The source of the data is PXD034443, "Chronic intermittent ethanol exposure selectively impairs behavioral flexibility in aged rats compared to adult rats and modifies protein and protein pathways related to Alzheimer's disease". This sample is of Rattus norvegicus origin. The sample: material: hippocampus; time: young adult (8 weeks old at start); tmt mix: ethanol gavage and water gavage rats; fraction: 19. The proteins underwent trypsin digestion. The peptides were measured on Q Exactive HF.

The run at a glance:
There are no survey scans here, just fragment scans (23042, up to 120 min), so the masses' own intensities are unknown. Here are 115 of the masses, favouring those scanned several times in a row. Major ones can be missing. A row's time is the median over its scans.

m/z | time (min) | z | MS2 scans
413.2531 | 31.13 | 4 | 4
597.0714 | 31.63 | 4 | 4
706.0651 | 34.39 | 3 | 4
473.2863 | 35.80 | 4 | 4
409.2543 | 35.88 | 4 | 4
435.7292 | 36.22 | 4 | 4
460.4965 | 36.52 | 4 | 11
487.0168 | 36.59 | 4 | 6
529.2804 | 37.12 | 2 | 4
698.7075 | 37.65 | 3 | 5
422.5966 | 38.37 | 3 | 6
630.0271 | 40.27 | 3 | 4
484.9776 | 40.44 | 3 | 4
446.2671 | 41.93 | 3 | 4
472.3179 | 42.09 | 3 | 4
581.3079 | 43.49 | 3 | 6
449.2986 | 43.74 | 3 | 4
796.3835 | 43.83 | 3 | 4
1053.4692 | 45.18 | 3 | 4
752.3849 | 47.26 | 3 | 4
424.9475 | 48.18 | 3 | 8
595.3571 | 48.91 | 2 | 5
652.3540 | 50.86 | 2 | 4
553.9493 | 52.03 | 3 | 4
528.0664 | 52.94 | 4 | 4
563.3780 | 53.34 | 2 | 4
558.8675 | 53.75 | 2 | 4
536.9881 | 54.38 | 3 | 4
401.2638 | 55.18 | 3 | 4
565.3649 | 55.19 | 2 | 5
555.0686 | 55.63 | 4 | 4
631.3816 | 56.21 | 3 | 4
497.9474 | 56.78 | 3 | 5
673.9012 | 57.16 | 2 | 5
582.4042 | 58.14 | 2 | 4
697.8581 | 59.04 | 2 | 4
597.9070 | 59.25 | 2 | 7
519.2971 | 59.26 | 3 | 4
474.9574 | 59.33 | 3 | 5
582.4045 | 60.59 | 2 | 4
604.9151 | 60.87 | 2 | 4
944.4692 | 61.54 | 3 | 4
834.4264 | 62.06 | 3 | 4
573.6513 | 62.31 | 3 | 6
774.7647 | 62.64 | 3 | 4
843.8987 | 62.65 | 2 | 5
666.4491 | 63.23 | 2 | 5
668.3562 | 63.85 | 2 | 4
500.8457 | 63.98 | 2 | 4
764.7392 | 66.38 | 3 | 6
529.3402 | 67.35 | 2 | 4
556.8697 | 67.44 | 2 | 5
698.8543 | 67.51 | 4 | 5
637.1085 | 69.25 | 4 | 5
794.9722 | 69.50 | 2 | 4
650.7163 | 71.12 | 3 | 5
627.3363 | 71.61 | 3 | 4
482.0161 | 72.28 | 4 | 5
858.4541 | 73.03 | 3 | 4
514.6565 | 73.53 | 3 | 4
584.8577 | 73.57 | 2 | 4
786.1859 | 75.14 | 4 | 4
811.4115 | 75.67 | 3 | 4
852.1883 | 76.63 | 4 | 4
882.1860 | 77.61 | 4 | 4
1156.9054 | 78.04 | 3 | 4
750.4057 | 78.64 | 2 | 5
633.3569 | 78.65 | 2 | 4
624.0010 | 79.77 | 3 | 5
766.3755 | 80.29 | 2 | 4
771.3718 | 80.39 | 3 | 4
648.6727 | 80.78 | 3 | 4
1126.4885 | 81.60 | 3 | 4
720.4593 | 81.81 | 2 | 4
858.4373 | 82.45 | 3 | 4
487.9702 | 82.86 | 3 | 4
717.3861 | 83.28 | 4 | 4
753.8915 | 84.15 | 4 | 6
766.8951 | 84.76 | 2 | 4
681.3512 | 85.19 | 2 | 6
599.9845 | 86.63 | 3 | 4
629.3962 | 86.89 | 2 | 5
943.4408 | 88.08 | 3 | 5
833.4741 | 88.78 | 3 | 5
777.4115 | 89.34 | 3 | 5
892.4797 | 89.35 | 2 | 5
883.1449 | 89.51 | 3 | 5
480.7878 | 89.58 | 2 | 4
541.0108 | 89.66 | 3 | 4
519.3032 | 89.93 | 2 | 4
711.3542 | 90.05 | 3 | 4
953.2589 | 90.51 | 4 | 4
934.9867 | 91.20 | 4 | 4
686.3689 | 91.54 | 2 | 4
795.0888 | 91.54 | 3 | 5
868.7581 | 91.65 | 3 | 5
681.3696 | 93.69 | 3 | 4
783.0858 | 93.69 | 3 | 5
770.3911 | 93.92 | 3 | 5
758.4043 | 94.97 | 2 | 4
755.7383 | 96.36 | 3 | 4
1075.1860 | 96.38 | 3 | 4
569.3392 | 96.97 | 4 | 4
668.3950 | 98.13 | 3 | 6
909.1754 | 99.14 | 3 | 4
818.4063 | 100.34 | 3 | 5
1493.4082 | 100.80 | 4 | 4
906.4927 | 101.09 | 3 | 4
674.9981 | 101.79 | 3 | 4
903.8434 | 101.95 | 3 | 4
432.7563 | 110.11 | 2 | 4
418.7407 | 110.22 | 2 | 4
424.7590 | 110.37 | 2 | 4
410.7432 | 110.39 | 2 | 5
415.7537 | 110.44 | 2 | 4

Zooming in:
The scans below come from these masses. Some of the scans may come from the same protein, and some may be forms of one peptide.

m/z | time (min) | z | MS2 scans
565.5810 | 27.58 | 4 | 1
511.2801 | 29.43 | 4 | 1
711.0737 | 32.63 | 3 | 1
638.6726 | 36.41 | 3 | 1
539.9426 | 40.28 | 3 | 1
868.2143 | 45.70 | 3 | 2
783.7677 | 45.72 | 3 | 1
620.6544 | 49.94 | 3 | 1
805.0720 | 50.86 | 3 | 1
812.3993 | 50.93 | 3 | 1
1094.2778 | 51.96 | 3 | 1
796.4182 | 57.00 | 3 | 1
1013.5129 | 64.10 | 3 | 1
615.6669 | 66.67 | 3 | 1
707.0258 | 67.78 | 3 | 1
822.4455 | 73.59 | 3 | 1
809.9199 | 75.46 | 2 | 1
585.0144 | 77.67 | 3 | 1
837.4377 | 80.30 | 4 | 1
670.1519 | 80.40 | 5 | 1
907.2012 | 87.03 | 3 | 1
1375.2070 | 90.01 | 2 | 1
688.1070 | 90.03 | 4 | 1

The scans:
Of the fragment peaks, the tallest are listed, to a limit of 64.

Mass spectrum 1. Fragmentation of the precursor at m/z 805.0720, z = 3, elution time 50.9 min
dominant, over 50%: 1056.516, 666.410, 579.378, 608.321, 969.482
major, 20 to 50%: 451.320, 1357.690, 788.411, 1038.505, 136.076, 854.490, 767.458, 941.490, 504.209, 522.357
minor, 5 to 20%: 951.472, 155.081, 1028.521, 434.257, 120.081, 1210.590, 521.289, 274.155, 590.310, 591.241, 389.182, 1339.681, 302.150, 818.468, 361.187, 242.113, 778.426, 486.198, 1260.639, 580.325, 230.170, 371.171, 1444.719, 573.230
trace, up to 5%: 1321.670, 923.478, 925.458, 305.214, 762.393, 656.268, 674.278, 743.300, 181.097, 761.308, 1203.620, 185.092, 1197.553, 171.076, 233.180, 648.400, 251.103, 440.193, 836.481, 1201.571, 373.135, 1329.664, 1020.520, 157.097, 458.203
Peak annotations: 451.32 y1, 522.36 y2, 579.38 y3, 666.41 y4, 767.46 y5, 854.49 y6, 1203.62 y9, 1260.64 y10, 1357.69 y11, 434.26 b1, 521.29 b2, 608.32 b3, 969.48 b6, 1056.52 b7, 1210.59 b9, 648.40 y4-H2O, 836.48 y6-H2O, 1339.68 y11-H2O, 590.31 b3-H2O, 788.41 b5-H2O, 951.47 b6-H2O, 1038.51 b7-H2O, 580.33 a3, 941.49 a6, 1028.52 a7, 155.08 PG internal, 157.10 SP-CO internal, 185.09 SP internal, 242.11 SPG internal, 251.10 YS internal, 302.15 PGF internal, 389.18 SPGF internal, 504.21 PGFSD internal, 591.24 PGFSDS internal, 120.08 immonium F, 136.08 immonium Y, 305.21 whole tag
Peptide: [TMTpro]-ESSPTYSPGFSDSTSGAK[TMTpro]
Estimated confidence: 99%
Source protein: Microtubule-associated protein 1B (Map1b, P15205)

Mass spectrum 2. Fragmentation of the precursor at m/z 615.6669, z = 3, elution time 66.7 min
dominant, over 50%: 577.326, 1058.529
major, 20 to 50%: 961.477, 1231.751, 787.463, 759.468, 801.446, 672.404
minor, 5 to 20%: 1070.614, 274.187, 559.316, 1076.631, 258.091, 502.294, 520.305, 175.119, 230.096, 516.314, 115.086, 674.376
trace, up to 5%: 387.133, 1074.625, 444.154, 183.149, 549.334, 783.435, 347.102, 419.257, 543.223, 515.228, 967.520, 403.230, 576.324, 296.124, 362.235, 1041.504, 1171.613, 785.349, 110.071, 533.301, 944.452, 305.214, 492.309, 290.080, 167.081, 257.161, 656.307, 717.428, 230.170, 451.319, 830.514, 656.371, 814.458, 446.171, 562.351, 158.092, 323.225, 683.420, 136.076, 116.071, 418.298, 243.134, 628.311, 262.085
Peak annotations: 175.12 y1, 274.19 y2, 403.23 y3, 516.31 y4, 672.40 y6, 801.45 y7, 961.48 y8, 1058.53 y9, 1171.61 y10, 362.24 b1, 419.26 b2, 520.31 b3, 577.33 b4, 674.38 b5, 787.46 b6, 158.09 y1-NH3, 257.16 y2-NH3, 783.44 y7-H2O, 944.45 y8-NH3, 1041.50 y9-NH3, 502.29 b3-H2O, 559.32 b4-H2O, 656.37 b5-H2O, 492.31 a3, 549.33 a4, 759.47 a6, 230.10 PC[Carbamidomethyl]-CO internal, 243.13 LE internal, 258.09 PC[Carbamidomethyl] internal, 262.09 C[Carbamidomethyl]E-CO internal, 290.08 C[Carbamidomethyl]E internal, 347.10 C[Carbamidomethyl]EG internal, 387.13 PC[Carbamidomethyl]E internal, 444.15 PC[Carbamidomethyl]EG internal, 446.17 C[Carbamidomethyl]EGV internal, 543.22 PC[Carbamidomethyl]EGV internal, 656.31 PC[Carbamidomethyl]EGVL internal, 305.21 whole tag
Peptide: [TMTpro]-GGTGPLPC[Carbamidomethyl]EGVLEVR
Estimated confidence: 99%
Source protein: RalA-binding protein 1 (Ralbp1, Q62796)

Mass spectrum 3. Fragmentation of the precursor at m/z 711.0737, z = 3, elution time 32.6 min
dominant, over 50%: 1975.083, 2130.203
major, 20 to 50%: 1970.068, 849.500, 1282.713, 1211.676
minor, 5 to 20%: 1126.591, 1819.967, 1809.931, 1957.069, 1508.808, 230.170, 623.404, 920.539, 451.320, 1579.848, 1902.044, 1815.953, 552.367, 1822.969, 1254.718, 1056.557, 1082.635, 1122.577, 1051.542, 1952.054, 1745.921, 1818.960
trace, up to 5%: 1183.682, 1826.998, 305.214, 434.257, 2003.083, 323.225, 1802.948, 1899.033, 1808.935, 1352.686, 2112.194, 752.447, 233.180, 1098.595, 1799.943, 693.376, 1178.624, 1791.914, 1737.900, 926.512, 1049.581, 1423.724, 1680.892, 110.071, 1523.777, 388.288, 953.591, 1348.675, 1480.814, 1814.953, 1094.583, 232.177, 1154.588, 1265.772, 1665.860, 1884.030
Peak annotations: 451.32 y1, 552.37 y2, 623.40 y3, 752.45 y4, 849.50 y5, 920.54 y6, 1049.58 y7, 1178.62 y8, 434.26 b1, 953.59 b3, 1082.64 b4, 1211.68 b5, 1282.71 b6, 1508.81 b8, 1579.85 b9, 1680.89 b10, 1183.68 a5, 1254.72 a6, 1480.81 a8, 305.21 whole tag
Peptide: [TMTpro]-ESK[TMTpro]EEAPEATK[TMTpro]
Estimated confidence: 99%
Source protein: Microtubule-associated protein 1B (Map1b, P15205)

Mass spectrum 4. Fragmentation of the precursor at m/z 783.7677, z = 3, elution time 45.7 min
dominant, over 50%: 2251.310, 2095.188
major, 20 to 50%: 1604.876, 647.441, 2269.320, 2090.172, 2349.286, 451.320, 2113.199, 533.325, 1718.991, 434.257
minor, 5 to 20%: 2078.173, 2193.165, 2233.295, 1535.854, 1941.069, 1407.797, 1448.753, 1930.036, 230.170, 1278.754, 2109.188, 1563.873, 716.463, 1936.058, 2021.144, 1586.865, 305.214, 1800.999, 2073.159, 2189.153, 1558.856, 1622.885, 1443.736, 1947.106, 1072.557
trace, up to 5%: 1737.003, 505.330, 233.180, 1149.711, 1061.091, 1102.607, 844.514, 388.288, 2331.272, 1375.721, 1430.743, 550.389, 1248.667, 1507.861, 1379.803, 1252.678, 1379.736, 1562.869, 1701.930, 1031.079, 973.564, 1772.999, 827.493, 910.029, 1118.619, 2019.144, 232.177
Peak annotations: 451.32 y1, 550.39 y2, 647.44 y3, 434.26 b1, 533.33 b2, 1149.71 b5, 1278.75 b6, 1407.80 b7, 1535.85 b8, 716.46 y4-H3PO4, 844.51 y5-H3PO4, 973.56 y6-H3PO4, 1102.61 y7-H3PO4, 1718.99 y10-H3PO4, 1604.88 b9-H3PO4, 1701.93 b10-H3PO4, 1801.00 b11-H3PO4, 505.33 a2, 1379.80 a7, 1507.86 a8, 2349.29 prec, 305.21 whole tag
Peptide: [TMTpro]-EVPSK[TMTpro]EEQS[Phospho]PVK[TMTpro]
Estimated confidence: 99%
Source protein: Microtubule-associated protein 1B (Map1b, P15205)

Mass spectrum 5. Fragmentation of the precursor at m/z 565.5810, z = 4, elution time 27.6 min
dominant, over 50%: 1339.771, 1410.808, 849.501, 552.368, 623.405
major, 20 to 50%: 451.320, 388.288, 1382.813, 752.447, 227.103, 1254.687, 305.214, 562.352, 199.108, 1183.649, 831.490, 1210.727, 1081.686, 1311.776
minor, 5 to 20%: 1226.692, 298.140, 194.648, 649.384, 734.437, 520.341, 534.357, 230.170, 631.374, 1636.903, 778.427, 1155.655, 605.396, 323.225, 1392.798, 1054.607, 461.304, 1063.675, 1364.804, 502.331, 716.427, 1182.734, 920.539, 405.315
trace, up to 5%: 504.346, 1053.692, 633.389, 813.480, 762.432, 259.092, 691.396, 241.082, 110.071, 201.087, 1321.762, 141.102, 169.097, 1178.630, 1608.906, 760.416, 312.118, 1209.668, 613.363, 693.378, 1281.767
Relative to scan 3, the neutral mass is about 128.10 Da heavier. Recurring here: scan 3's y1, y2, y3, y4, y5, y6 and y8. Shifted by that mass: scan 3's b1 to 562.35 (b2 here), b3 to 1081.69 (b4 here), b4 to 1210.73 (b5 here), b5 to 1339.77 (b6 here), b6 to 1410.81 (b7 here).
Peak annotations: 451.32 y1, 552.37 y2, 623.41 y3, 752.45 y4, 849.50 y5, 920.54 y6, 1178.63 y8, 562.35 b2, 649.38 b3, 1081.69 b4, 1210.73 b5, 1339.77 b6, 1410.81 b7, 1636.90 b9, 605.40 y3-H2O, 734.44 y4-H2O, 831.49 y5-H2O, 631.37 b3-H2O, 1063.68 b4-H2O, 1321.76 b6-H2O, 1392.80 b7-H2O, 405.32 a1, 534.36 a2, 1053.69 a4, 1182.73 a5, 1311.78 a6, 1382.81 a7, 1608.91 a9, 141.10 AP-CO internal, 169.10 AP internal, 199.11 PE-CO internal, 201.09 EA internal, 227.10 PE internal, 241.08 EE-H2O internal, 259.09 EE internal, 298.14 EAP internal, 502.33 SK[TMTpro]-H2O internal, 520.34 SK[TMTpro] internal, 691.40 K[TMTpro]EE internal, 762.43 K[TMTpro]EEA internal, 778.43 ESK[TMTpro]E internal, 305.21 whole tag
Peptide: K[TMTpro]ESK[TMTpro]EEAPEATK[TMTpro]
Estimated confidence: 90%
Alternatives: [TMTpro]-KESK[TMTpro]EEAPEATK[TMTpro] (10%)
The fragments leave the site open.
Source protein: Microtubule-associated protein 1B (Map1b, P15205)

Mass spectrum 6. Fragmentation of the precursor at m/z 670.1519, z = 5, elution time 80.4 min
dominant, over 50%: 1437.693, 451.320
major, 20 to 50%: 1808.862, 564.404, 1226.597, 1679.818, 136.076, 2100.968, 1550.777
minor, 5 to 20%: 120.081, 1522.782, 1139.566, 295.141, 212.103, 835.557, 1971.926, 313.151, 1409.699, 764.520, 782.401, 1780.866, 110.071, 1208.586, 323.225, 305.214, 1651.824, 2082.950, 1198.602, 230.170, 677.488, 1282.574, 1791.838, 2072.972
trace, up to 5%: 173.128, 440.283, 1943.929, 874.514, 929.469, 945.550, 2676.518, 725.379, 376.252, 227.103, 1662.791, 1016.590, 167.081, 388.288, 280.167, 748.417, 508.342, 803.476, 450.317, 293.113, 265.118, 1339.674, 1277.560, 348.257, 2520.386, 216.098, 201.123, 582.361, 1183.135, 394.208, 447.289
Peak annotations: 451.32 y1, 564.40 y2, 677.49 y3, 764.52 y4, 835.56 y5, 376.25 b1, 447.29 b2, 725.38 b4, 1139.57 b7, 1226.60 b8, 1437.69 b10, 1550.78 b11, 1679.82 b12, 1808.86 b13, 1971.93 b14, 2100.97 b15, 1208.59 b8-H2O, 1662.79 b12-NH3, 1791.84 b13-NH3, 2082.95 b15-H2O, 348.26 a1, 582.36 a3, 1198.60 a8, 1409.70 a10, 1522.78 a11, 1651.82 a12, 1780.87 a13, 1943.93 a14, 2072.97 a15, 173.13 TV-CO internal, 201.12 TV internal, 212.10 PN internal, 216.10 NT internal, 227.10 EP internal, 265.12 EY-CO internal, 293.11 EY internal, 295.14 PNT-H2O internal, 313.15 PNT internal, 136.08 immonium Y, 305.21 whole tag
Peptide: [TMTpro]-AAYDREESPNLEEYEPNTVASLLK[TMTpro]
Estimated confidence: 99%
Source protein: RalA-binding protein 1 (Ralbp1, Q62796)

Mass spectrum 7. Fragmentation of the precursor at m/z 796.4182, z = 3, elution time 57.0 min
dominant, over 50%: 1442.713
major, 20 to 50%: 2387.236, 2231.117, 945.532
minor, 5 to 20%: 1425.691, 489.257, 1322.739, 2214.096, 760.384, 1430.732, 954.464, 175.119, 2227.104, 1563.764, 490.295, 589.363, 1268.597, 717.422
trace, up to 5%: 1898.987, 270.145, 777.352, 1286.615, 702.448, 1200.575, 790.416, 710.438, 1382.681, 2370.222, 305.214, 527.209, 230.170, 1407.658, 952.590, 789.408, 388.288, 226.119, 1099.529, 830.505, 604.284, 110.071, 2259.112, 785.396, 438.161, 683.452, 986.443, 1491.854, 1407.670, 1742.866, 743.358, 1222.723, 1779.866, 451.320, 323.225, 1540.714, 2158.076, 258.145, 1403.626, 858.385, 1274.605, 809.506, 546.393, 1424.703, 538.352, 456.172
Peak annotations: 175.12 y1, 489.26 y3, 604.28 y4, 760.38 y5, 1442.71 y11, 490.30 b2, 589.36 b3, 717.42 b4, 830.51 b5, 945.53 b6, 1898.99 b14, 743.36 y5-NH3, 858.39 y6-NH3, 986.44 y7-NH3, 1099.53 y8-NH3, 1200.58 y9-NH3, 1424.70 y11-H2O, 1425.69 y11-NH3, 1540.71 y12-NH3, 790.42 prec-H2O^3, 2387.24 prec, 226.12 PQ internal, 305.21 whole tag
Peptide: [TMTpro]-GQVQLDPQTLQDRDWQR
Estimated confidence: 99%
Source protein: Breakpoint cluster region protein (Bcr, F1LXF1)

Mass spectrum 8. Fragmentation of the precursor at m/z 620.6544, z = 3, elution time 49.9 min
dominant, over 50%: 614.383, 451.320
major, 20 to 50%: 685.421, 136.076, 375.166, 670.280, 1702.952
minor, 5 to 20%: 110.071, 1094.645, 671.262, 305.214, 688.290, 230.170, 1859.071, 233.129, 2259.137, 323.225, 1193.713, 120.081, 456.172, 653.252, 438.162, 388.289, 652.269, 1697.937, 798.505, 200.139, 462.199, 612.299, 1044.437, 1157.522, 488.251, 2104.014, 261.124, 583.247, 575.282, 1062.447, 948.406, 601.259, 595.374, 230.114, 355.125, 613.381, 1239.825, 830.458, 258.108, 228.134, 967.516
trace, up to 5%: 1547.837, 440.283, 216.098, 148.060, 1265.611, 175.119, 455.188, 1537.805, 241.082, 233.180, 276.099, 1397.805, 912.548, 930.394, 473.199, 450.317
Peak annotations: 451.32 y1, 614.38 y2, 685.42 y3, 798.51 y4, 912.55 y5, 258.11 b2, 473.20 b4, 601.26 b5, 688.29 b6, 948.41 b8, 1062.45 b9, 241.08 b2-NH3, 355.13 b3-NH3, 455.19 b4-H2O, 456.17 b4-NH3, 583.25 b5-H2O, 670.28 b6-H2O, 671.26 b6-NH3, 930.39 b8-H2O, 1044.44 b9-H2O, 1157.52 b10-H2O, 230.11 a2, 200.14 NL-CO internal, 216.10 NT internal, 228.13 NL internal, 233.13 PY-CO internal, 261.12 PY internal, 375.17 PYN internal, 462.20 SPYN internal, 488.25 PYNL internal, 136.08 immonium Y, 305.21 whole tag
Peptide: QENTQSPYNLAYK[TMTpro]
Estimated confidence: 99%
Source protein: Renin receptor (Atp6ap2, Q6AXS4)

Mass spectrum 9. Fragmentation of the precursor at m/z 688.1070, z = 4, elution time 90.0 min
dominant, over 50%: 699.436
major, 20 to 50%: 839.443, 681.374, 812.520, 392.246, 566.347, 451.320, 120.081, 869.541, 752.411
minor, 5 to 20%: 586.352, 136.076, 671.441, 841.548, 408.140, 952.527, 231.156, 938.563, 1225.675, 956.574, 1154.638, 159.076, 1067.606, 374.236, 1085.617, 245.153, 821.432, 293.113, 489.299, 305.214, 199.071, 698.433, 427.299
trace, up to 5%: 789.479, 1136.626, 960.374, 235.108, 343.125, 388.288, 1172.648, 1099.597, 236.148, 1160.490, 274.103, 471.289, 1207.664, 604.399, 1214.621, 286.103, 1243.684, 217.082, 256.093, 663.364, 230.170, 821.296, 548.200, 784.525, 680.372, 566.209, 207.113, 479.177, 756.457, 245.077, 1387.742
Peak annotations: 451.32 y1, 566.35 y2, 681.37 y3, 752.41 y4, 839.44 y5, 952.53 y6, 1099.60 y7, 1214.62 y8, 392.25 b1, 489.30 b2, 586.35 b3, 699.44 b4, 812.52 b5, 869.54 b6, 956.57 b7, 1085.62 b8, 1172.65 b9, 1243.68 b10, 663.36 y3-H2O, 821.43 y5-H2O, 471.29 b2-H2O, 938.56 b7-H2O, 1067.61 b8-H2O, 1154.64 b9-H2O, 1225.68 b10-H2O, 671.44 a4, 784.53 a5, 841.55 a6, 159.08 SA internal, 199.07 SE-H2O internal, 207.11 AY-CO internal, 217.08 SE internal, 235.11 AY internal, 245.08 ED internal, 256.09 GSE-H2O internal, 274.10 GSE internal, 293.11 YE internal, 408.14 YED internal, 479.18 AYED internal, 120.08 immonium F, 136.08 immonium Y, 305.21 whole tag
Peptide: [TMTpro]-SPPLIGSESAYEDFLSADDK[TMTpro]
Estimated confidence: 99%
Source protein: Microtubule-associated protein 1B (Map1b, P15205)

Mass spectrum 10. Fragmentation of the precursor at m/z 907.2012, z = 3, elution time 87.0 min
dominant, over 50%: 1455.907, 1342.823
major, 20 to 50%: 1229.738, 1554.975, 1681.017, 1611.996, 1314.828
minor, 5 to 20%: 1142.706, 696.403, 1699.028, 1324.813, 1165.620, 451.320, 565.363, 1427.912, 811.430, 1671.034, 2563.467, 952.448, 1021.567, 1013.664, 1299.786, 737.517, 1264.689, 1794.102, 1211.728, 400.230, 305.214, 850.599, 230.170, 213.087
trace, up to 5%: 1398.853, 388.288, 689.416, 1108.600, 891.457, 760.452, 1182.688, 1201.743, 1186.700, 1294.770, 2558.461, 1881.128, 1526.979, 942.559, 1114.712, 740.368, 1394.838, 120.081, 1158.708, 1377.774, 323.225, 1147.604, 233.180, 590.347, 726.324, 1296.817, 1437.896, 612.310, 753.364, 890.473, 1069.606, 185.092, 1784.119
Peak annotations: 451.32 y1, 565.36 y2, 696.40 y3, 811.43 y4, 1021.57 y6, 1108.60 y7, 1165.62 y8, 1264.69 y9, 1377.77 y10, 737.52 b1, 850.60 b2, 1013.66 b3, 1142.71 b4, 1229.74 b5, 1342.82 b6, 1455.91 b7, 1554.98 b8, 1612.00 b9, 1699.03 b10, 890.47 y5-H2O, 891.46 y5-NH3, 1147.60 y8-H2O, 1211.73 b5-H2O, 1324.81 b6-H2O, 1437.90 b7-H2O, 1681.02 b10-H2O, 1794.10 b11-H2O, 1069.61 b14-NH3^2, 1114.71 a4, 1201.74 a5, 1314.83 a6, 1427.91 a7, 1526.98 a8, 1671.03 a10, 185.09 PD-CO internal, 213.09 PD internal, 305.21 whole tag
Peptide: [TMTpro]-K[TMTpro]LYESLLVGSLPDMNK[TMTpro]
Estimated confidence: 99%
Source protein: Glycogen [starch] synthase, muscle (Gys1, A2RRU1)

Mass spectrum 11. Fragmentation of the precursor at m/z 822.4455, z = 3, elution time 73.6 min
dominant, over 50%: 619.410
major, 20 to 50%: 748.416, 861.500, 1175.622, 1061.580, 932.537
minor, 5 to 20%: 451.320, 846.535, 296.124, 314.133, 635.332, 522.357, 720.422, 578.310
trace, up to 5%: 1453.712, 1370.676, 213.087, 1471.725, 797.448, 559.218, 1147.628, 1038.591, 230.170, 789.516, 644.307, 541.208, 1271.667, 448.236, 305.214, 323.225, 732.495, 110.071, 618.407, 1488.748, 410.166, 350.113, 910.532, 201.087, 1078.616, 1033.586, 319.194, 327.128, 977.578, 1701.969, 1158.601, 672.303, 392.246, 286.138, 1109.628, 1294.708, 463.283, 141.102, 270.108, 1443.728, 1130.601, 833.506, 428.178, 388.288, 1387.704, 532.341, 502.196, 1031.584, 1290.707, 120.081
Peak annotations: 451.32 y1, 522.36 y2, 619.41 y3, 732.50 y4, 789.52 y5, 846.54 y6, 977.58 y7, 1078.62 y8, 1290.71 y10, 392.25 b1, 463.28 b2, 578.31 b3, 635.33 b4, 748.42 b5, 861.50 b6, 932.54 b7, 1061.58 b8, 1175.62 b9, 1387.70 b11, 1488.75 b12, 1158.60 b9-NH3, 1370.68 b11-NH3, 1471.73 b12-NH3, 720.42 a5, 833.51 a6, 1033.59 a8, 1147.63 a9, 201.09 AE internal, 213.09 PD internal, 286.14 DGI internal, 296.12 PDT-H2O internal, 314.13 PDT internal, 327.13 NPD internal, 428.18 NPDT internal, 502.20 PDTMG internal, 559.22 PDTMGG internal, 305.21 whole tag
Peptide: [TMTpro]-SADGIIAENPDTMGGIPAK[TMTpro]
Estimated confidence: 99%
Source protein: Phosphatidylinositol 4-phosphate 5-kinase type-1 beta (Pip5k1b, Q5CZZ9)

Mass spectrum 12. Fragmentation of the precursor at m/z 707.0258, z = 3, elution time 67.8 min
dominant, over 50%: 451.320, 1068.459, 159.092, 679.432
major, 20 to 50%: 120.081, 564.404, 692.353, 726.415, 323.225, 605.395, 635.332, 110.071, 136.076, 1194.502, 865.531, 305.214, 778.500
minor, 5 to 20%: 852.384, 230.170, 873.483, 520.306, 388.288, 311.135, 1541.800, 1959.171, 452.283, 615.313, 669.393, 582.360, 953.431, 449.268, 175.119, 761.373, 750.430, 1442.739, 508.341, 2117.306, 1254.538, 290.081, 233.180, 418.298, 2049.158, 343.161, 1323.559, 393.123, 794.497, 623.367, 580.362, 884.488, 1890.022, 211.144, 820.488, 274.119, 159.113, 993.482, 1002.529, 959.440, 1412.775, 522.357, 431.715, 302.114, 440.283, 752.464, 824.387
Peak annotations: 451.32 y1, 564.40 y2, 679.43 y3, 778.50 y4, 865.53 y5, 449.27 b2, 520.31 b3, 635.33 b4, 692.35 b5, 852.38 b6, 953.43 b7, 1068.46 b8, 1254.54 b9, 1323.56 b10-H2O, 824.39 a6, 274.12 WS internal, 302.11 DW internal, 159.09 immonium W, 305.21 whole tag
Peptide: [TMTpro]-GSADGC[Carbamidomethyl]TDWSVDIK[TMTpro]
Estimated confidence: 99%
Source protein: Interleukin-1 receptor accessory protein-like 1 (Il1rapl1, P59824)

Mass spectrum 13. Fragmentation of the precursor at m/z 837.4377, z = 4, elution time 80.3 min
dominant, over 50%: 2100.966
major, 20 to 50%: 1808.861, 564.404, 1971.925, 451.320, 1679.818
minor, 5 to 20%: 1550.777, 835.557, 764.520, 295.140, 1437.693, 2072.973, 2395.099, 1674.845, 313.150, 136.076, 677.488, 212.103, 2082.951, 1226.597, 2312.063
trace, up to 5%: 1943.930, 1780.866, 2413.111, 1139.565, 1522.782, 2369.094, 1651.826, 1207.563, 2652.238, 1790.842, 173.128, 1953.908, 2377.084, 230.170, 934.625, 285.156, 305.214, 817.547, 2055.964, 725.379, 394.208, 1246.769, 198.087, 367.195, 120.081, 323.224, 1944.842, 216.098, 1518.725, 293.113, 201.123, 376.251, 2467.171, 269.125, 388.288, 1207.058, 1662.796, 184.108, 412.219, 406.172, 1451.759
The same neutral mass as scan 6, in a different charge state and at about the same time. Shared peaks include scan 6's b13, b14, b15, y1, y2, y3, y4 and y5.
Peak annotations: 451.32 y1, 564.40 y2, 677.49 y3, 764.52 y4, 835.56 y5, 934.63 y6, 1246.77 y9, 376.25 b1, 725.38 b4, 1139.57 b7, 1226.60 b8, 1437.69 b10, 1550.78 b11, 1679.82 b12, 1808.86 b13, 1971.93 b14, 2100.97 b15, 2312.06 b17, 2413.11 b18, 1207.06 b18^2, 817.55 y5-H2O, 1662.80 b12-NH3, 1790.84 b13-H2O, 1953.91 b14-H2O, 2082.95 b15-H2O, 2395.10 b18-H2O, 2652.24 b21-H2O, 1522.78 a11, 1651.83 a12, 1780.87 a13, 1943.93 a14, 2072.97 a15, 173.13 TV-CO internal, 184.11 PN-CO internal, 198.09 NT-H2O internal, 201.12 TV internal, 212.10 PN internal, 216.10 NT internal, 293.11 EY internal, 295.14 PNT-H2O internal, 313.15 PNT internal, 412.22 SPNL internal, 136.08 immonium Y, 305.21 whole tag, 1207.56 b18^2 M+1
Peptide: [TMTpro]-AAYDREESPNLEEYEPNTVASLLK[TMTpro]
Estimated confidence: 99%
Source protein: RalA-binding protein 1 (Ralbp1, Q62796)

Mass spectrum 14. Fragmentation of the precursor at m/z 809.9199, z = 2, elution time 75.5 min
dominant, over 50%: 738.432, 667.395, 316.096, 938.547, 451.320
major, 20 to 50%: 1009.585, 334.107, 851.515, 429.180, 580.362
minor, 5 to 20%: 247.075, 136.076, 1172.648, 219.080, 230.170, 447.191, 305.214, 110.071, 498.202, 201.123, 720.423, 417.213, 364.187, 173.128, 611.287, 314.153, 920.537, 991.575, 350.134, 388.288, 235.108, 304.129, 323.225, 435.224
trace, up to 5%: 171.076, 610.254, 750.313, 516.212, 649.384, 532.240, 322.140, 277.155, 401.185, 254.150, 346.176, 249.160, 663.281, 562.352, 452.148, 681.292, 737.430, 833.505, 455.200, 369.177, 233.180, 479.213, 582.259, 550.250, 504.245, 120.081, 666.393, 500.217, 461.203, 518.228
Peak annotations: 451.32 y1, 580.36 y2, 667.40 y3, 738.43 y4, 851.52 y5, 938.55 y6, 1009.59 y7, 1172.65 y8, 247.08 b2, 334.11 b3, 447.19 b4, 610.25 b5, 681.29 b6, 562.35 y2-H2O, 649.38 y3-H2O, 720.42 y4-H2O, 833.51 y5-H2O, 920.54 y6-H2O, 991.58 y7-H2O, 316.10 b3-H2O, 429.18 b4-H2O, 663.28 b6-H2O, 750.31 b7-H2O, 219.08 a2, 582.26 a5, 173.13 SL-CO internal, 201.12 SL internal, 235.11 YA internal, 249.16 LY-CO internal, 277.16 LY internal, 304.13 YAS-H2O internal, 322.14 YAS internal, 346.18 SLY-H2O internal, 364.19 SLY internal, 435.22 SLYA internal, 136.08 immonium Y, 305.21 whole tag
Peptide: DMSLYASLASEK[TMTpro]
Estimated confidence: 99%
Source protein: Microtubule-associated protein 1B (Map1b, P15205)

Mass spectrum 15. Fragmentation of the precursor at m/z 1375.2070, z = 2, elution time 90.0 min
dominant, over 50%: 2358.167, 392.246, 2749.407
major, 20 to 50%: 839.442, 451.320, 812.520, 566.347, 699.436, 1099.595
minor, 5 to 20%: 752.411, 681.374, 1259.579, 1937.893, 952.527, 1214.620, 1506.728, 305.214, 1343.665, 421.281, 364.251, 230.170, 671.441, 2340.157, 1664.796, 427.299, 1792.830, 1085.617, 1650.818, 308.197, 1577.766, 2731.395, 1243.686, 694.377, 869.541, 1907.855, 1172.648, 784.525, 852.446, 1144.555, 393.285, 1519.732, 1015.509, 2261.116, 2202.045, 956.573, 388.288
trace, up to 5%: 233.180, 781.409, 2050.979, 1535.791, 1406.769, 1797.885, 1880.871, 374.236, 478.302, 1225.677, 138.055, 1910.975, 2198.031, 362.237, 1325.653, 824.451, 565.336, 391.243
Same neutral mass as scan 9, in a different charge state and at about the same time. The peaks in common include that scan's y1, y2, y3, y4, y5, y6, y7 and y8.
Peak annotations: 451.32 y1, 566.35 y2, 681.37 y3, 752.41 y4, 839.44 y5, 952.53 y6, 1099.60 y7, 1214.62 y8, 1343.67 y9, 1506.73 y10, 1577.77 y11, 1664.80 y12, 1880.87 y14, 1937.89 y15, 2050.98 y16, 2261.12 y18, 2358.17 y19, 392.25 b1, 699.44 b4, 812.52 b5, 869.54 b6, 956.57 b7, 1085.62 b8, 1172.65 b9, 1243.69 b10, 1535.79 b12, 1650.82 b13, 1797.89 b14, 1910.98 b15, 1325.65 y9-H2O, 2340.16 y19-H2O, 1225.68 b10-H2O, 364.25 a1, 671.44 a4, 784.53 a5, 2749.41 prec, 308.20 PPL internal, 421.28 PPLI internal, 478.30 PPLIG internal, 565.34 PPLIGS internal, 305.21 whole tag
Peptide: [TMTpro]-SPPLIGSESAYEDFLSADDK[TMTpro]
Estimated confidence: 99%
Source protein: Microtubule-associated protein 1B (Map1b, P15205)

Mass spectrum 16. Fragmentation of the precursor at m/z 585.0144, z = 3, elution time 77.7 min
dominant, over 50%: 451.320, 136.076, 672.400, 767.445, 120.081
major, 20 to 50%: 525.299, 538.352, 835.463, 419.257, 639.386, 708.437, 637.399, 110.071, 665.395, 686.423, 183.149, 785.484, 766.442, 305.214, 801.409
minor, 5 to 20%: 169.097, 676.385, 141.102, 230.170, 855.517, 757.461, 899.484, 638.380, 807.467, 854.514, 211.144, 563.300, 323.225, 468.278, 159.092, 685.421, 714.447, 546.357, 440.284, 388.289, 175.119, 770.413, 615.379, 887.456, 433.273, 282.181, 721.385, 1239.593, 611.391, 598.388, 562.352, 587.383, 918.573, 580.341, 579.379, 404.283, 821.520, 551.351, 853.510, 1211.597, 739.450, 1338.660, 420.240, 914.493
Peak annotations: 451.32 y1, 637.40 y2, 708.44 y3, 821.52 y4, 918.57 y5, 419.26 b1, 615.38 b3, 672.40 b4, 835.46 b5, 587.38 a3, 807.47 a5, 282.18 PLA internal, 136.08 immonium Y, 159.09 immonium W, 305.21 whole tag
Peptide: [TMTpro]-NPVGYPLAWK[TMTpro]
Estimated confidence: 99%
Source protein: Endoplasmic reticulum aminopeptidase 1 (Erap1, Q9JJ22)
Likely co-fragmented peptide: [TMTpro]-YGIQMPAFSK[TMTpro] [z=3] - 525.30 b2, 538.35 y2, 638.38 b3, 685.42 y3, 766.44 b4, 853.51 y5

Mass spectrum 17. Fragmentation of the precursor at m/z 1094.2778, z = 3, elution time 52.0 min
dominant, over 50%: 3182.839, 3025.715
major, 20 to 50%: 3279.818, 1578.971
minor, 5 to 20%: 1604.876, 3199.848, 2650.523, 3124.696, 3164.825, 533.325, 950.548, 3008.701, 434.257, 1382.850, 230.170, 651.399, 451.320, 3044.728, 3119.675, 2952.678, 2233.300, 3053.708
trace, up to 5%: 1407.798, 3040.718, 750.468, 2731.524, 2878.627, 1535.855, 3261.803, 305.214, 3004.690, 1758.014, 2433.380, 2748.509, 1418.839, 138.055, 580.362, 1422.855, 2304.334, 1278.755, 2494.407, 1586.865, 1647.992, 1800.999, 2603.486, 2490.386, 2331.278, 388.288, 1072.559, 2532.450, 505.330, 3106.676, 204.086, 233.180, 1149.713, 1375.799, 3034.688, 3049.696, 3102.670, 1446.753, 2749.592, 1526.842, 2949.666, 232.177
Relative to scan 4, the neutral mass is about 931.53 Da heavier. The peaks in common include that scan's b1, b2, b5, b6, b7, b8 and y1. Moved by the same mass: that scan's y3 to 1578.97 (y9 here).
Peak annotations: 451.32 y1, 580.36 y2, 651.40 y3, 750.47 y4, 950.55 y6, 1382.85 y7, 1578.97 y9, 2748.51 y16, 434.26 b1, 533.33 b2, 1149.71 b5, 1278.76 b6, 1407.80 b7, 1535.86 b8, 2331.28 b12, 1647.99 y10-H3PO4, 2650.52 y16-H3PO4, 2749.59 y17-H3PO4, 1604.88 b9-H3PO4, 1801.00 b11-H3PO4, 2233.30 b12-H3PO4, 2304.33 b13-H3PO4, 2433.38 b14-H3PO4, 2532.45 b15-H3PO4, 2603.49 b16-H3PO4, 505.33 a2, 305.21 whole tag
Peptide: [TMTpro]-EVPSK[TMTpro]EEQS[Phospho]PVK[TMTpro]AEVAEK[TMTpro]
Estimated confidence: 99%
Source protein: Microtubule-associated protein 1B (Map1b, P15205)

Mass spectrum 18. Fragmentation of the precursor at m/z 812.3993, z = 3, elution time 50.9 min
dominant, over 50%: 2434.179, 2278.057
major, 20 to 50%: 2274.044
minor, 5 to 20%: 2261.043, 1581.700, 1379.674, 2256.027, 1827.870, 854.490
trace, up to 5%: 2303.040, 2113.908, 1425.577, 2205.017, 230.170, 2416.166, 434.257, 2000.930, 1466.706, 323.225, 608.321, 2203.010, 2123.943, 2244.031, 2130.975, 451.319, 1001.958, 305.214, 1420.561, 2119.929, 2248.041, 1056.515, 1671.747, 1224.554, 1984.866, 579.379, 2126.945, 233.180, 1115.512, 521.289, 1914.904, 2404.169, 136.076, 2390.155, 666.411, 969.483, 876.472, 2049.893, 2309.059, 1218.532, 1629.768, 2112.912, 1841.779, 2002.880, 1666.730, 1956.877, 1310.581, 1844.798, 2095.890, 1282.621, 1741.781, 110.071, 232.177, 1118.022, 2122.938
Peak annotations: 451.32 y1, 579.38 y3, 666.41 y4, 854.49 y6, 1282.62 y10, 1379.67 y11, 1466.71 y12, 1629.77 y13, 1827.87 y15, 1914.90 y16, 434.26 b1, 521.29 b2, 608.32 b3, 969.48 b6, 1056.52 b7, 1581.70 b12, 1984.87 b17, 1956.88 a17, 136.08 immonium Y, 305.21 whole tag
Peptide: [TMTpro]-ESSPTYSPGFSDSTSGAK[TMTpro] with a sodium ion in place of a proton (+21.982 Da) (unlocalised)
Estimated confidence: 40%
Source protein: Microtubule-associated protein 1B (Map1b, P15205), if the peptide is right

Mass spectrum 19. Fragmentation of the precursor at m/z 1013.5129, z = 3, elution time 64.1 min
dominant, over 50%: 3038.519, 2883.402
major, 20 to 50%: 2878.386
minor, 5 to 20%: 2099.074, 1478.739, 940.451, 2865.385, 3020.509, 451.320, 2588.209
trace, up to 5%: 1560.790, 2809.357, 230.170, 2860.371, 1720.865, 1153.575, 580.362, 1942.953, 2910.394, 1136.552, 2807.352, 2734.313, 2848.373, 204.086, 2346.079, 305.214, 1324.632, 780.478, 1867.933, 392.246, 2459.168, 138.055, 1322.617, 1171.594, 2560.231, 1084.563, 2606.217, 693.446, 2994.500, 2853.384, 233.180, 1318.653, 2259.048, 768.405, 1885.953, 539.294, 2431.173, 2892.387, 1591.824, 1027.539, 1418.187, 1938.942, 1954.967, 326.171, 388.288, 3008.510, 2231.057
Peak annotations: 451.32 y1, 580.36 y2, 693.45 y3, 780.48 y4, 1027.54 y6, 1084.56 y7, 1171.59 y8, 1318.65 y9, 1560.79 y11, 1885.95 y14, 2099.07 y16, 2560.23 y21, 392.25 b1, 768.41 b5, 940.45 b7, 1153.58 b9, 1478.74 b12, 1591.82 b13, 1720.87 b14, 1867.93 b15, 1954.97 b16, 2259.05 b19, 2346.08 b20, 2459.17 b21, 2588.21 b22, 1136.55 b9-NH3, 2231.06 a19, 2431.17 a21, 3038.52 prec, 326.17 PLD internal, 305.21 whole tag
Peptide: [TMTpro]-SSSTTGDGRPLDIEFSGSC[Carbamidomethyl]SLEK[TMTpro]
Estimated confidence: 99%
Source protein: NADH dehydrogenase [ubiquinone] 1 alpha subcomplex subunit 10, mitochondrial (Ndufa10, Q561S0)

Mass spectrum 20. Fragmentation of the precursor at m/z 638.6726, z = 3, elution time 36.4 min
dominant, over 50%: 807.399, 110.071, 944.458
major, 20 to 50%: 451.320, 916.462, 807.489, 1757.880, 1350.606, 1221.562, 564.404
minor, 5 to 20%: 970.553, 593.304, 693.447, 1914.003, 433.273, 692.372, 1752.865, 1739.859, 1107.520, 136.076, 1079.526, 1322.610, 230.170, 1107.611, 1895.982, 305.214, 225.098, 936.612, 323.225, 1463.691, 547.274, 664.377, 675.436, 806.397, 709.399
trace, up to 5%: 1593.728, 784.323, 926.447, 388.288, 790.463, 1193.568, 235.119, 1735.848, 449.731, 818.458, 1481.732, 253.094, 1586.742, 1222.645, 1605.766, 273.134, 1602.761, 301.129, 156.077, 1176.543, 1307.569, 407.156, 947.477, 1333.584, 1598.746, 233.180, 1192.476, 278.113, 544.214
Peak annotations: 451.32 y1, 564.40 y2, 693.45 y3, 807.49 y4, 970.55 y5, 1107.61 y6, 1222.65 y7, 1481.73 y9, 433.27 b1, 593.30 b2, 692.37 b3, 807.40 b4, 944.46 b5, 1107.52 b6, 1221.56 b7, 1350.61 b8, 1463.69 b9, 675.44 y3-H2O, 790.46 y4-NH3, 926.45 b5-H2O, 1333.58 b8-NH3, 664.38 a3, 916.46 a5, 1079.53 a6, 1193.57 a7, 1322.61 a8, 1914.00 prec, 225.10 DH-CO internal, 253.09 DH internal, 273.13 HY-CO internal, 278.11 YN internal, 301.13 HY internal, 407.16 YNE internal, 544.21 HYNE internal, 110.07 immonium H, 136.08 immonium Y, 305.21 whole tag
Peptide: [TMTpro]-QC[Carbamidomethyl]VDHYNEIK[TMTpro]
Estimated confidence: 99%
Source protein: NADH dehydrogenase [ubiquinone] 1 alpha subcomplex subunit 10, mitochondrial (Ndufa10, Q561S0)

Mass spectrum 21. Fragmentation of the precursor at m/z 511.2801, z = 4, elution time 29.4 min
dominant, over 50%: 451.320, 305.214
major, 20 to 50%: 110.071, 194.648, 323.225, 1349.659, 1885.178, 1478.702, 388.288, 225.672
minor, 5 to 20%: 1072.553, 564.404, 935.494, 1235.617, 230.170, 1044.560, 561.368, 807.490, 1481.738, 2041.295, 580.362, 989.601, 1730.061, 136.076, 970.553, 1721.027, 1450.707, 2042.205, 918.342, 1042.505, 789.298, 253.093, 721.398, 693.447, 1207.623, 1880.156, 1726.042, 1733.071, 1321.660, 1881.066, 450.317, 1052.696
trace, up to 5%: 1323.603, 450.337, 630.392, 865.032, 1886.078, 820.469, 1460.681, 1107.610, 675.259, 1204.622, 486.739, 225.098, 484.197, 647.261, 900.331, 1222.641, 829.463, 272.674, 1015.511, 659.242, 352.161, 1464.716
Compared with scan 20, the neutral mass is about 128.10 Da heavier. Shared peaks include that scan's y1, y2, y3, y4, y5, y6, y7 and y9. Shifted by that mass: scan 20's b1 to 561.37 (b2 here), b2 to 721.40 (b3 here), b3 to 820.47 (b4 here), b4 to 935.49 (b5 here), b5 to 1072.55 (b6 here).
Peak annotations: 451.32 y1, 564.40 y2, 693.45 y3, 807.49 y4, 970.55 y5, 1107.61 y6, 1222.64 y7, 1481.74 y9, 561.37 b2, 721.40 b3, 820.47 b4, 935.49 b5, 1072.55 b6, 1235.62 b7, 1349.66 b8, 1478.70 b9, 1204.62 y7-H2O, 1464.72 y9-NH3, 272.67 b2-NH3^2, 1460.68 b9-H2O, 1044.56 a6, 1207.62 a7, 1321.66 a8, 1450.71 a9, 225.10 DH-CO internal, 253.09 DH internal, 352.16 VDH internal, 110.07 immonium H, 136.08 immonium Y, 305.21 whole tag
Peptide: [TMTpro]-KQC[Carbamidomethyl]VDHYNEIK[TMTpro]
Estimated confidence: 55%
Alternatives: K[TMTpro]QC[Carbamidomethyl]VDHYNEIK[TMTpro] (45%)
The fragments leave the site open.
Source protein: NADH dehydrogenase [ubiquinone] 1 alpha subcomplex subunit 10, mitochondrial (Ndufa10, Q561S0)

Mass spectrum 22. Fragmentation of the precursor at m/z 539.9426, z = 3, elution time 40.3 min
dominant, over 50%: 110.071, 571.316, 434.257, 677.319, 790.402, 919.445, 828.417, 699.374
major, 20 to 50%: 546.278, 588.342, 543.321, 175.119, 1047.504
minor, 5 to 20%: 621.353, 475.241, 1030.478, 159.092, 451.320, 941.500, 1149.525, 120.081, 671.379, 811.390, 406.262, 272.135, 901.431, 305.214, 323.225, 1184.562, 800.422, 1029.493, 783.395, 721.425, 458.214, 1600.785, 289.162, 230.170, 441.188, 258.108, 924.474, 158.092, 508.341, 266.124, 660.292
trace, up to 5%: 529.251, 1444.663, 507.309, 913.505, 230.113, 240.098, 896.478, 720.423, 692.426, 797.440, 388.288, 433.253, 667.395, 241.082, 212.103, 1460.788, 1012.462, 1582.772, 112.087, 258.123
Peak annotations: 175.12 y1, 289.16 y2, 475.24 y3, 546.28 y4, 677.32 y5, 790.40 y6, 919.45 y7, 1047.50 y8, 1184.56 y9, 434.26 b1, 571.32 b2, 699.37 b3, 828.42 b4, 941.50 b5, 158.09 y1-NH3, 272.14 y2-NH3, 458.21 y3-NH3, 529.25 y4-NH3, 660.29 y5-NH3, 901.43 y7-H2O, 1029.49 y8-H2O, 1030.48 y8-NH3, 811.39 b4-NH3, 924.47 b5-NH3, 406.26 a1, 543.32 a2, 671.38 a3, 800.42 a4, 913.51 a5, 230.11 QE-CO internal, 240.10 QE-H2O internal, 258.11 QE internal, 258.12 AW internal, 266.12 HQ internal, 110.07 immonium H, 112.09 immonium R-NH3, 159.09 immonium W, 305.21 whole tag
Peptide: [TMTpro]-EHQELMAWNR
Estimated confidence: 99%
Source protein: Small ribosomal subunit protein mS26 (Mrps26, Q9EPJ3)

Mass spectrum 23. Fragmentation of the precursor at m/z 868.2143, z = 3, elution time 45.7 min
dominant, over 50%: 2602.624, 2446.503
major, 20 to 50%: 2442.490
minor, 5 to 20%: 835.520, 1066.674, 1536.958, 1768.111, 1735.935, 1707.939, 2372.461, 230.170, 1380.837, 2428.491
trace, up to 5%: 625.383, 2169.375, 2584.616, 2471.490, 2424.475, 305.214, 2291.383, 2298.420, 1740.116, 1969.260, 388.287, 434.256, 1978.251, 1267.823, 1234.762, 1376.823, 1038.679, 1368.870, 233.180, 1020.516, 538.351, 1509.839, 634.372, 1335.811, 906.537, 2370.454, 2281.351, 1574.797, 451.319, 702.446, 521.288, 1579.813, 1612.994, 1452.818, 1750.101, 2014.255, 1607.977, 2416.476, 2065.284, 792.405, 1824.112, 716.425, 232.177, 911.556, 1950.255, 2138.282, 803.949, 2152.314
Peak annotations: 451.32 y1, 538.35 y2, 625.38 y3, 835.52 y5, 1267.82 y6, 1368.87 y7, 1536.96 y9, 1969.26 y10, 2169.38 y12, 434.26 b1, 521.29 b2, 634.37 b3, 1066.67 b4, 1234.76 b6, 1335.81 b7, 1768.11 b8, 1978.25 b10, 2065.28 b11, 2152.31 b12, 1750.10 b8-H2O, 1038.68 a4, 1740.12 a8, 1950.26 a10, 2602.62 prec, 702.45 K[TMTpro]PAT internal, 305.21 whole tag
Peptide: [TMTpro]-ESLK[TMTpro]PATK[TMTpro]PLSSK[TMTpro]
Estimated confidence: 99%
Source protein: Microtubule-associated protein 1B (Map1b, P15205)

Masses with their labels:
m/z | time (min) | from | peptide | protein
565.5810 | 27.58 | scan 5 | K[TMTpro]ESK[TMTpro]EEAPEATK[TMTpro] (site uncertain) | Map1b
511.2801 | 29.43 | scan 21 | [TMTpro]-KQC[Carbamidomethyl]VDHYNEIK[TMTpro] (site uncertain) | Ndufa10
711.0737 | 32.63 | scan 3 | [TMTpro]-ESK[TMTpro]EEAPEATK[TMTpro] | Map1b
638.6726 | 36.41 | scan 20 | [TMTpro]-QC[Carbamidomethyl]VDHYNEIK[TMTpro] | Ndufa10
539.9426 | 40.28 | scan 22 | [TMTpro]-EHQELMAWNR | Mrps26
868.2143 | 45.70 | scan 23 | [TMTpro]-ESLK[TMTpro]PATK[TMTpro]PLSSK[TMTpro] | Map1b
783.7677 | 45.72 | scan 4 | [TMTpro]-EVPSK[TMTpro]EEQS[Phospho]PVK[TMTpro] | Map1b
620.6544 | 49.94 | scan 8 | QENTQSPYNLAYK[TMTpro] | Atp6ap2
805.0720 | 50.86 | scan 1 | [TMTpro]-ESSPTYSPGFSDSTSGAK[TMTpro] | Map1b
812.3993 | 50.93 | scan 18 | [TMTpro]-ESSPTYSPGFSDSTSGAK[TMTpro] with a sodium ion in place of a proton (+21.982 Da); the site is not settled (only a guess) | Map1b, if the peptide is right
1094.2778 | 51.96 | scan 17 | [TMTpro]-EVPSK[TMTpro]EEQS[Phospho]PVK[TMTpro]AEVAEK[TMTpro] | Map1b
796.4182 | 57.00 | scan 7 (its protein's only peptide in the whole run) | [TMTpro]-GQVQLDPQTLQDRDWQR | Bcr (rests on one peptide)
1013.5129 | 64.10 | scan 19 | [TMTpro]-SSSTTGDGRPLDIEFSGSC[Carbamidomethyl]SLEK[TMTpro] | Ndufa10
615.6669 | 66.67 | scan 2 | [TMTpro]-GGTGPLPC[Carbamidomethyl]EGVLEVR | Ralbp1
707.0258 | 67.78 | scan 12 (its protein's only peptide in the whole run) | [TMTpro]-GSADGC[Carbamidomethyl]TDWSVDIK[TMTpro] | Il1rapl1 (rests on one peptide)
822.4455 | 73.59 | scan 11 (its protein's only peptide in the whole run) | [TMTpro]-SADGIIAENPDTMGGIPAK[TMTpro] | Pip5k1b (rests on one peptide)
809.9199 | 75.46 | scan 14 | DMSLYASLASEK[TMTpro] | Map1b
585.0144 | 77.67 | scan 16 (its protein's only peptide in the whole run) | [TMTpro]-NPVGYPLAWK[TMTpro] | Erap1 (rests on one peptide)
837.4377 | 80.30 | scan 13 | [TMTpro]-AAYDREESPNLEEYEPNTVASLLK[TMTpro] | Ralbp1
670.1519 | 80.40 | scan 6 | [TMTpro]-AAYDREESPNLEEYEPNTVASLLK[TMTpro] | Ralbp1
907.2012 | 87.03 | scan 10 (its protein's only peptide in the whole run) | [TMTpro]-K[TMTpro]LYESLLVGSLPDMNK[TMTpro] | Gys1 (rests on one peptide)
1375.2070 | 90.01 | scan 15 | [TMTpro]-SPPLIGSESAYEDFLSADDK[TMTpro] | Map1b
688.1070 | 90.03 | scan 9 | [TMTpro]-SPPLIGSESAYEDFLSADDK[TMTpro] | Map1b

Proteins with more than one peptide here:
- Scans 1, 3, 4, 5, 9, 14, 15, 17 and 23: 8 peptides of Microtubule-associated protein 1B (Map1b, P15205). These scans cover residues 543-555, 559-570, 606-623, 1393-1412, 1751-1762 and 1784-1801 of its 2461 residues. Scan 18 may belong here too.
- Scans 2, 6 and 13: 2 peptides of RalA-binding protein 1 (Ralbp1, Q62796). These scans cover residues 245-268 and 614-628 of its 647 residues.
- Scans 19, 20 and 21: 3 peptides of NADH dehydrogenase [ubiquinone] 1 alpha subcomplex subunit 10, mitochondrial (Ndufa10, Q561S0). These scans cover residues 94-116 and 181-191 of its 355 residues.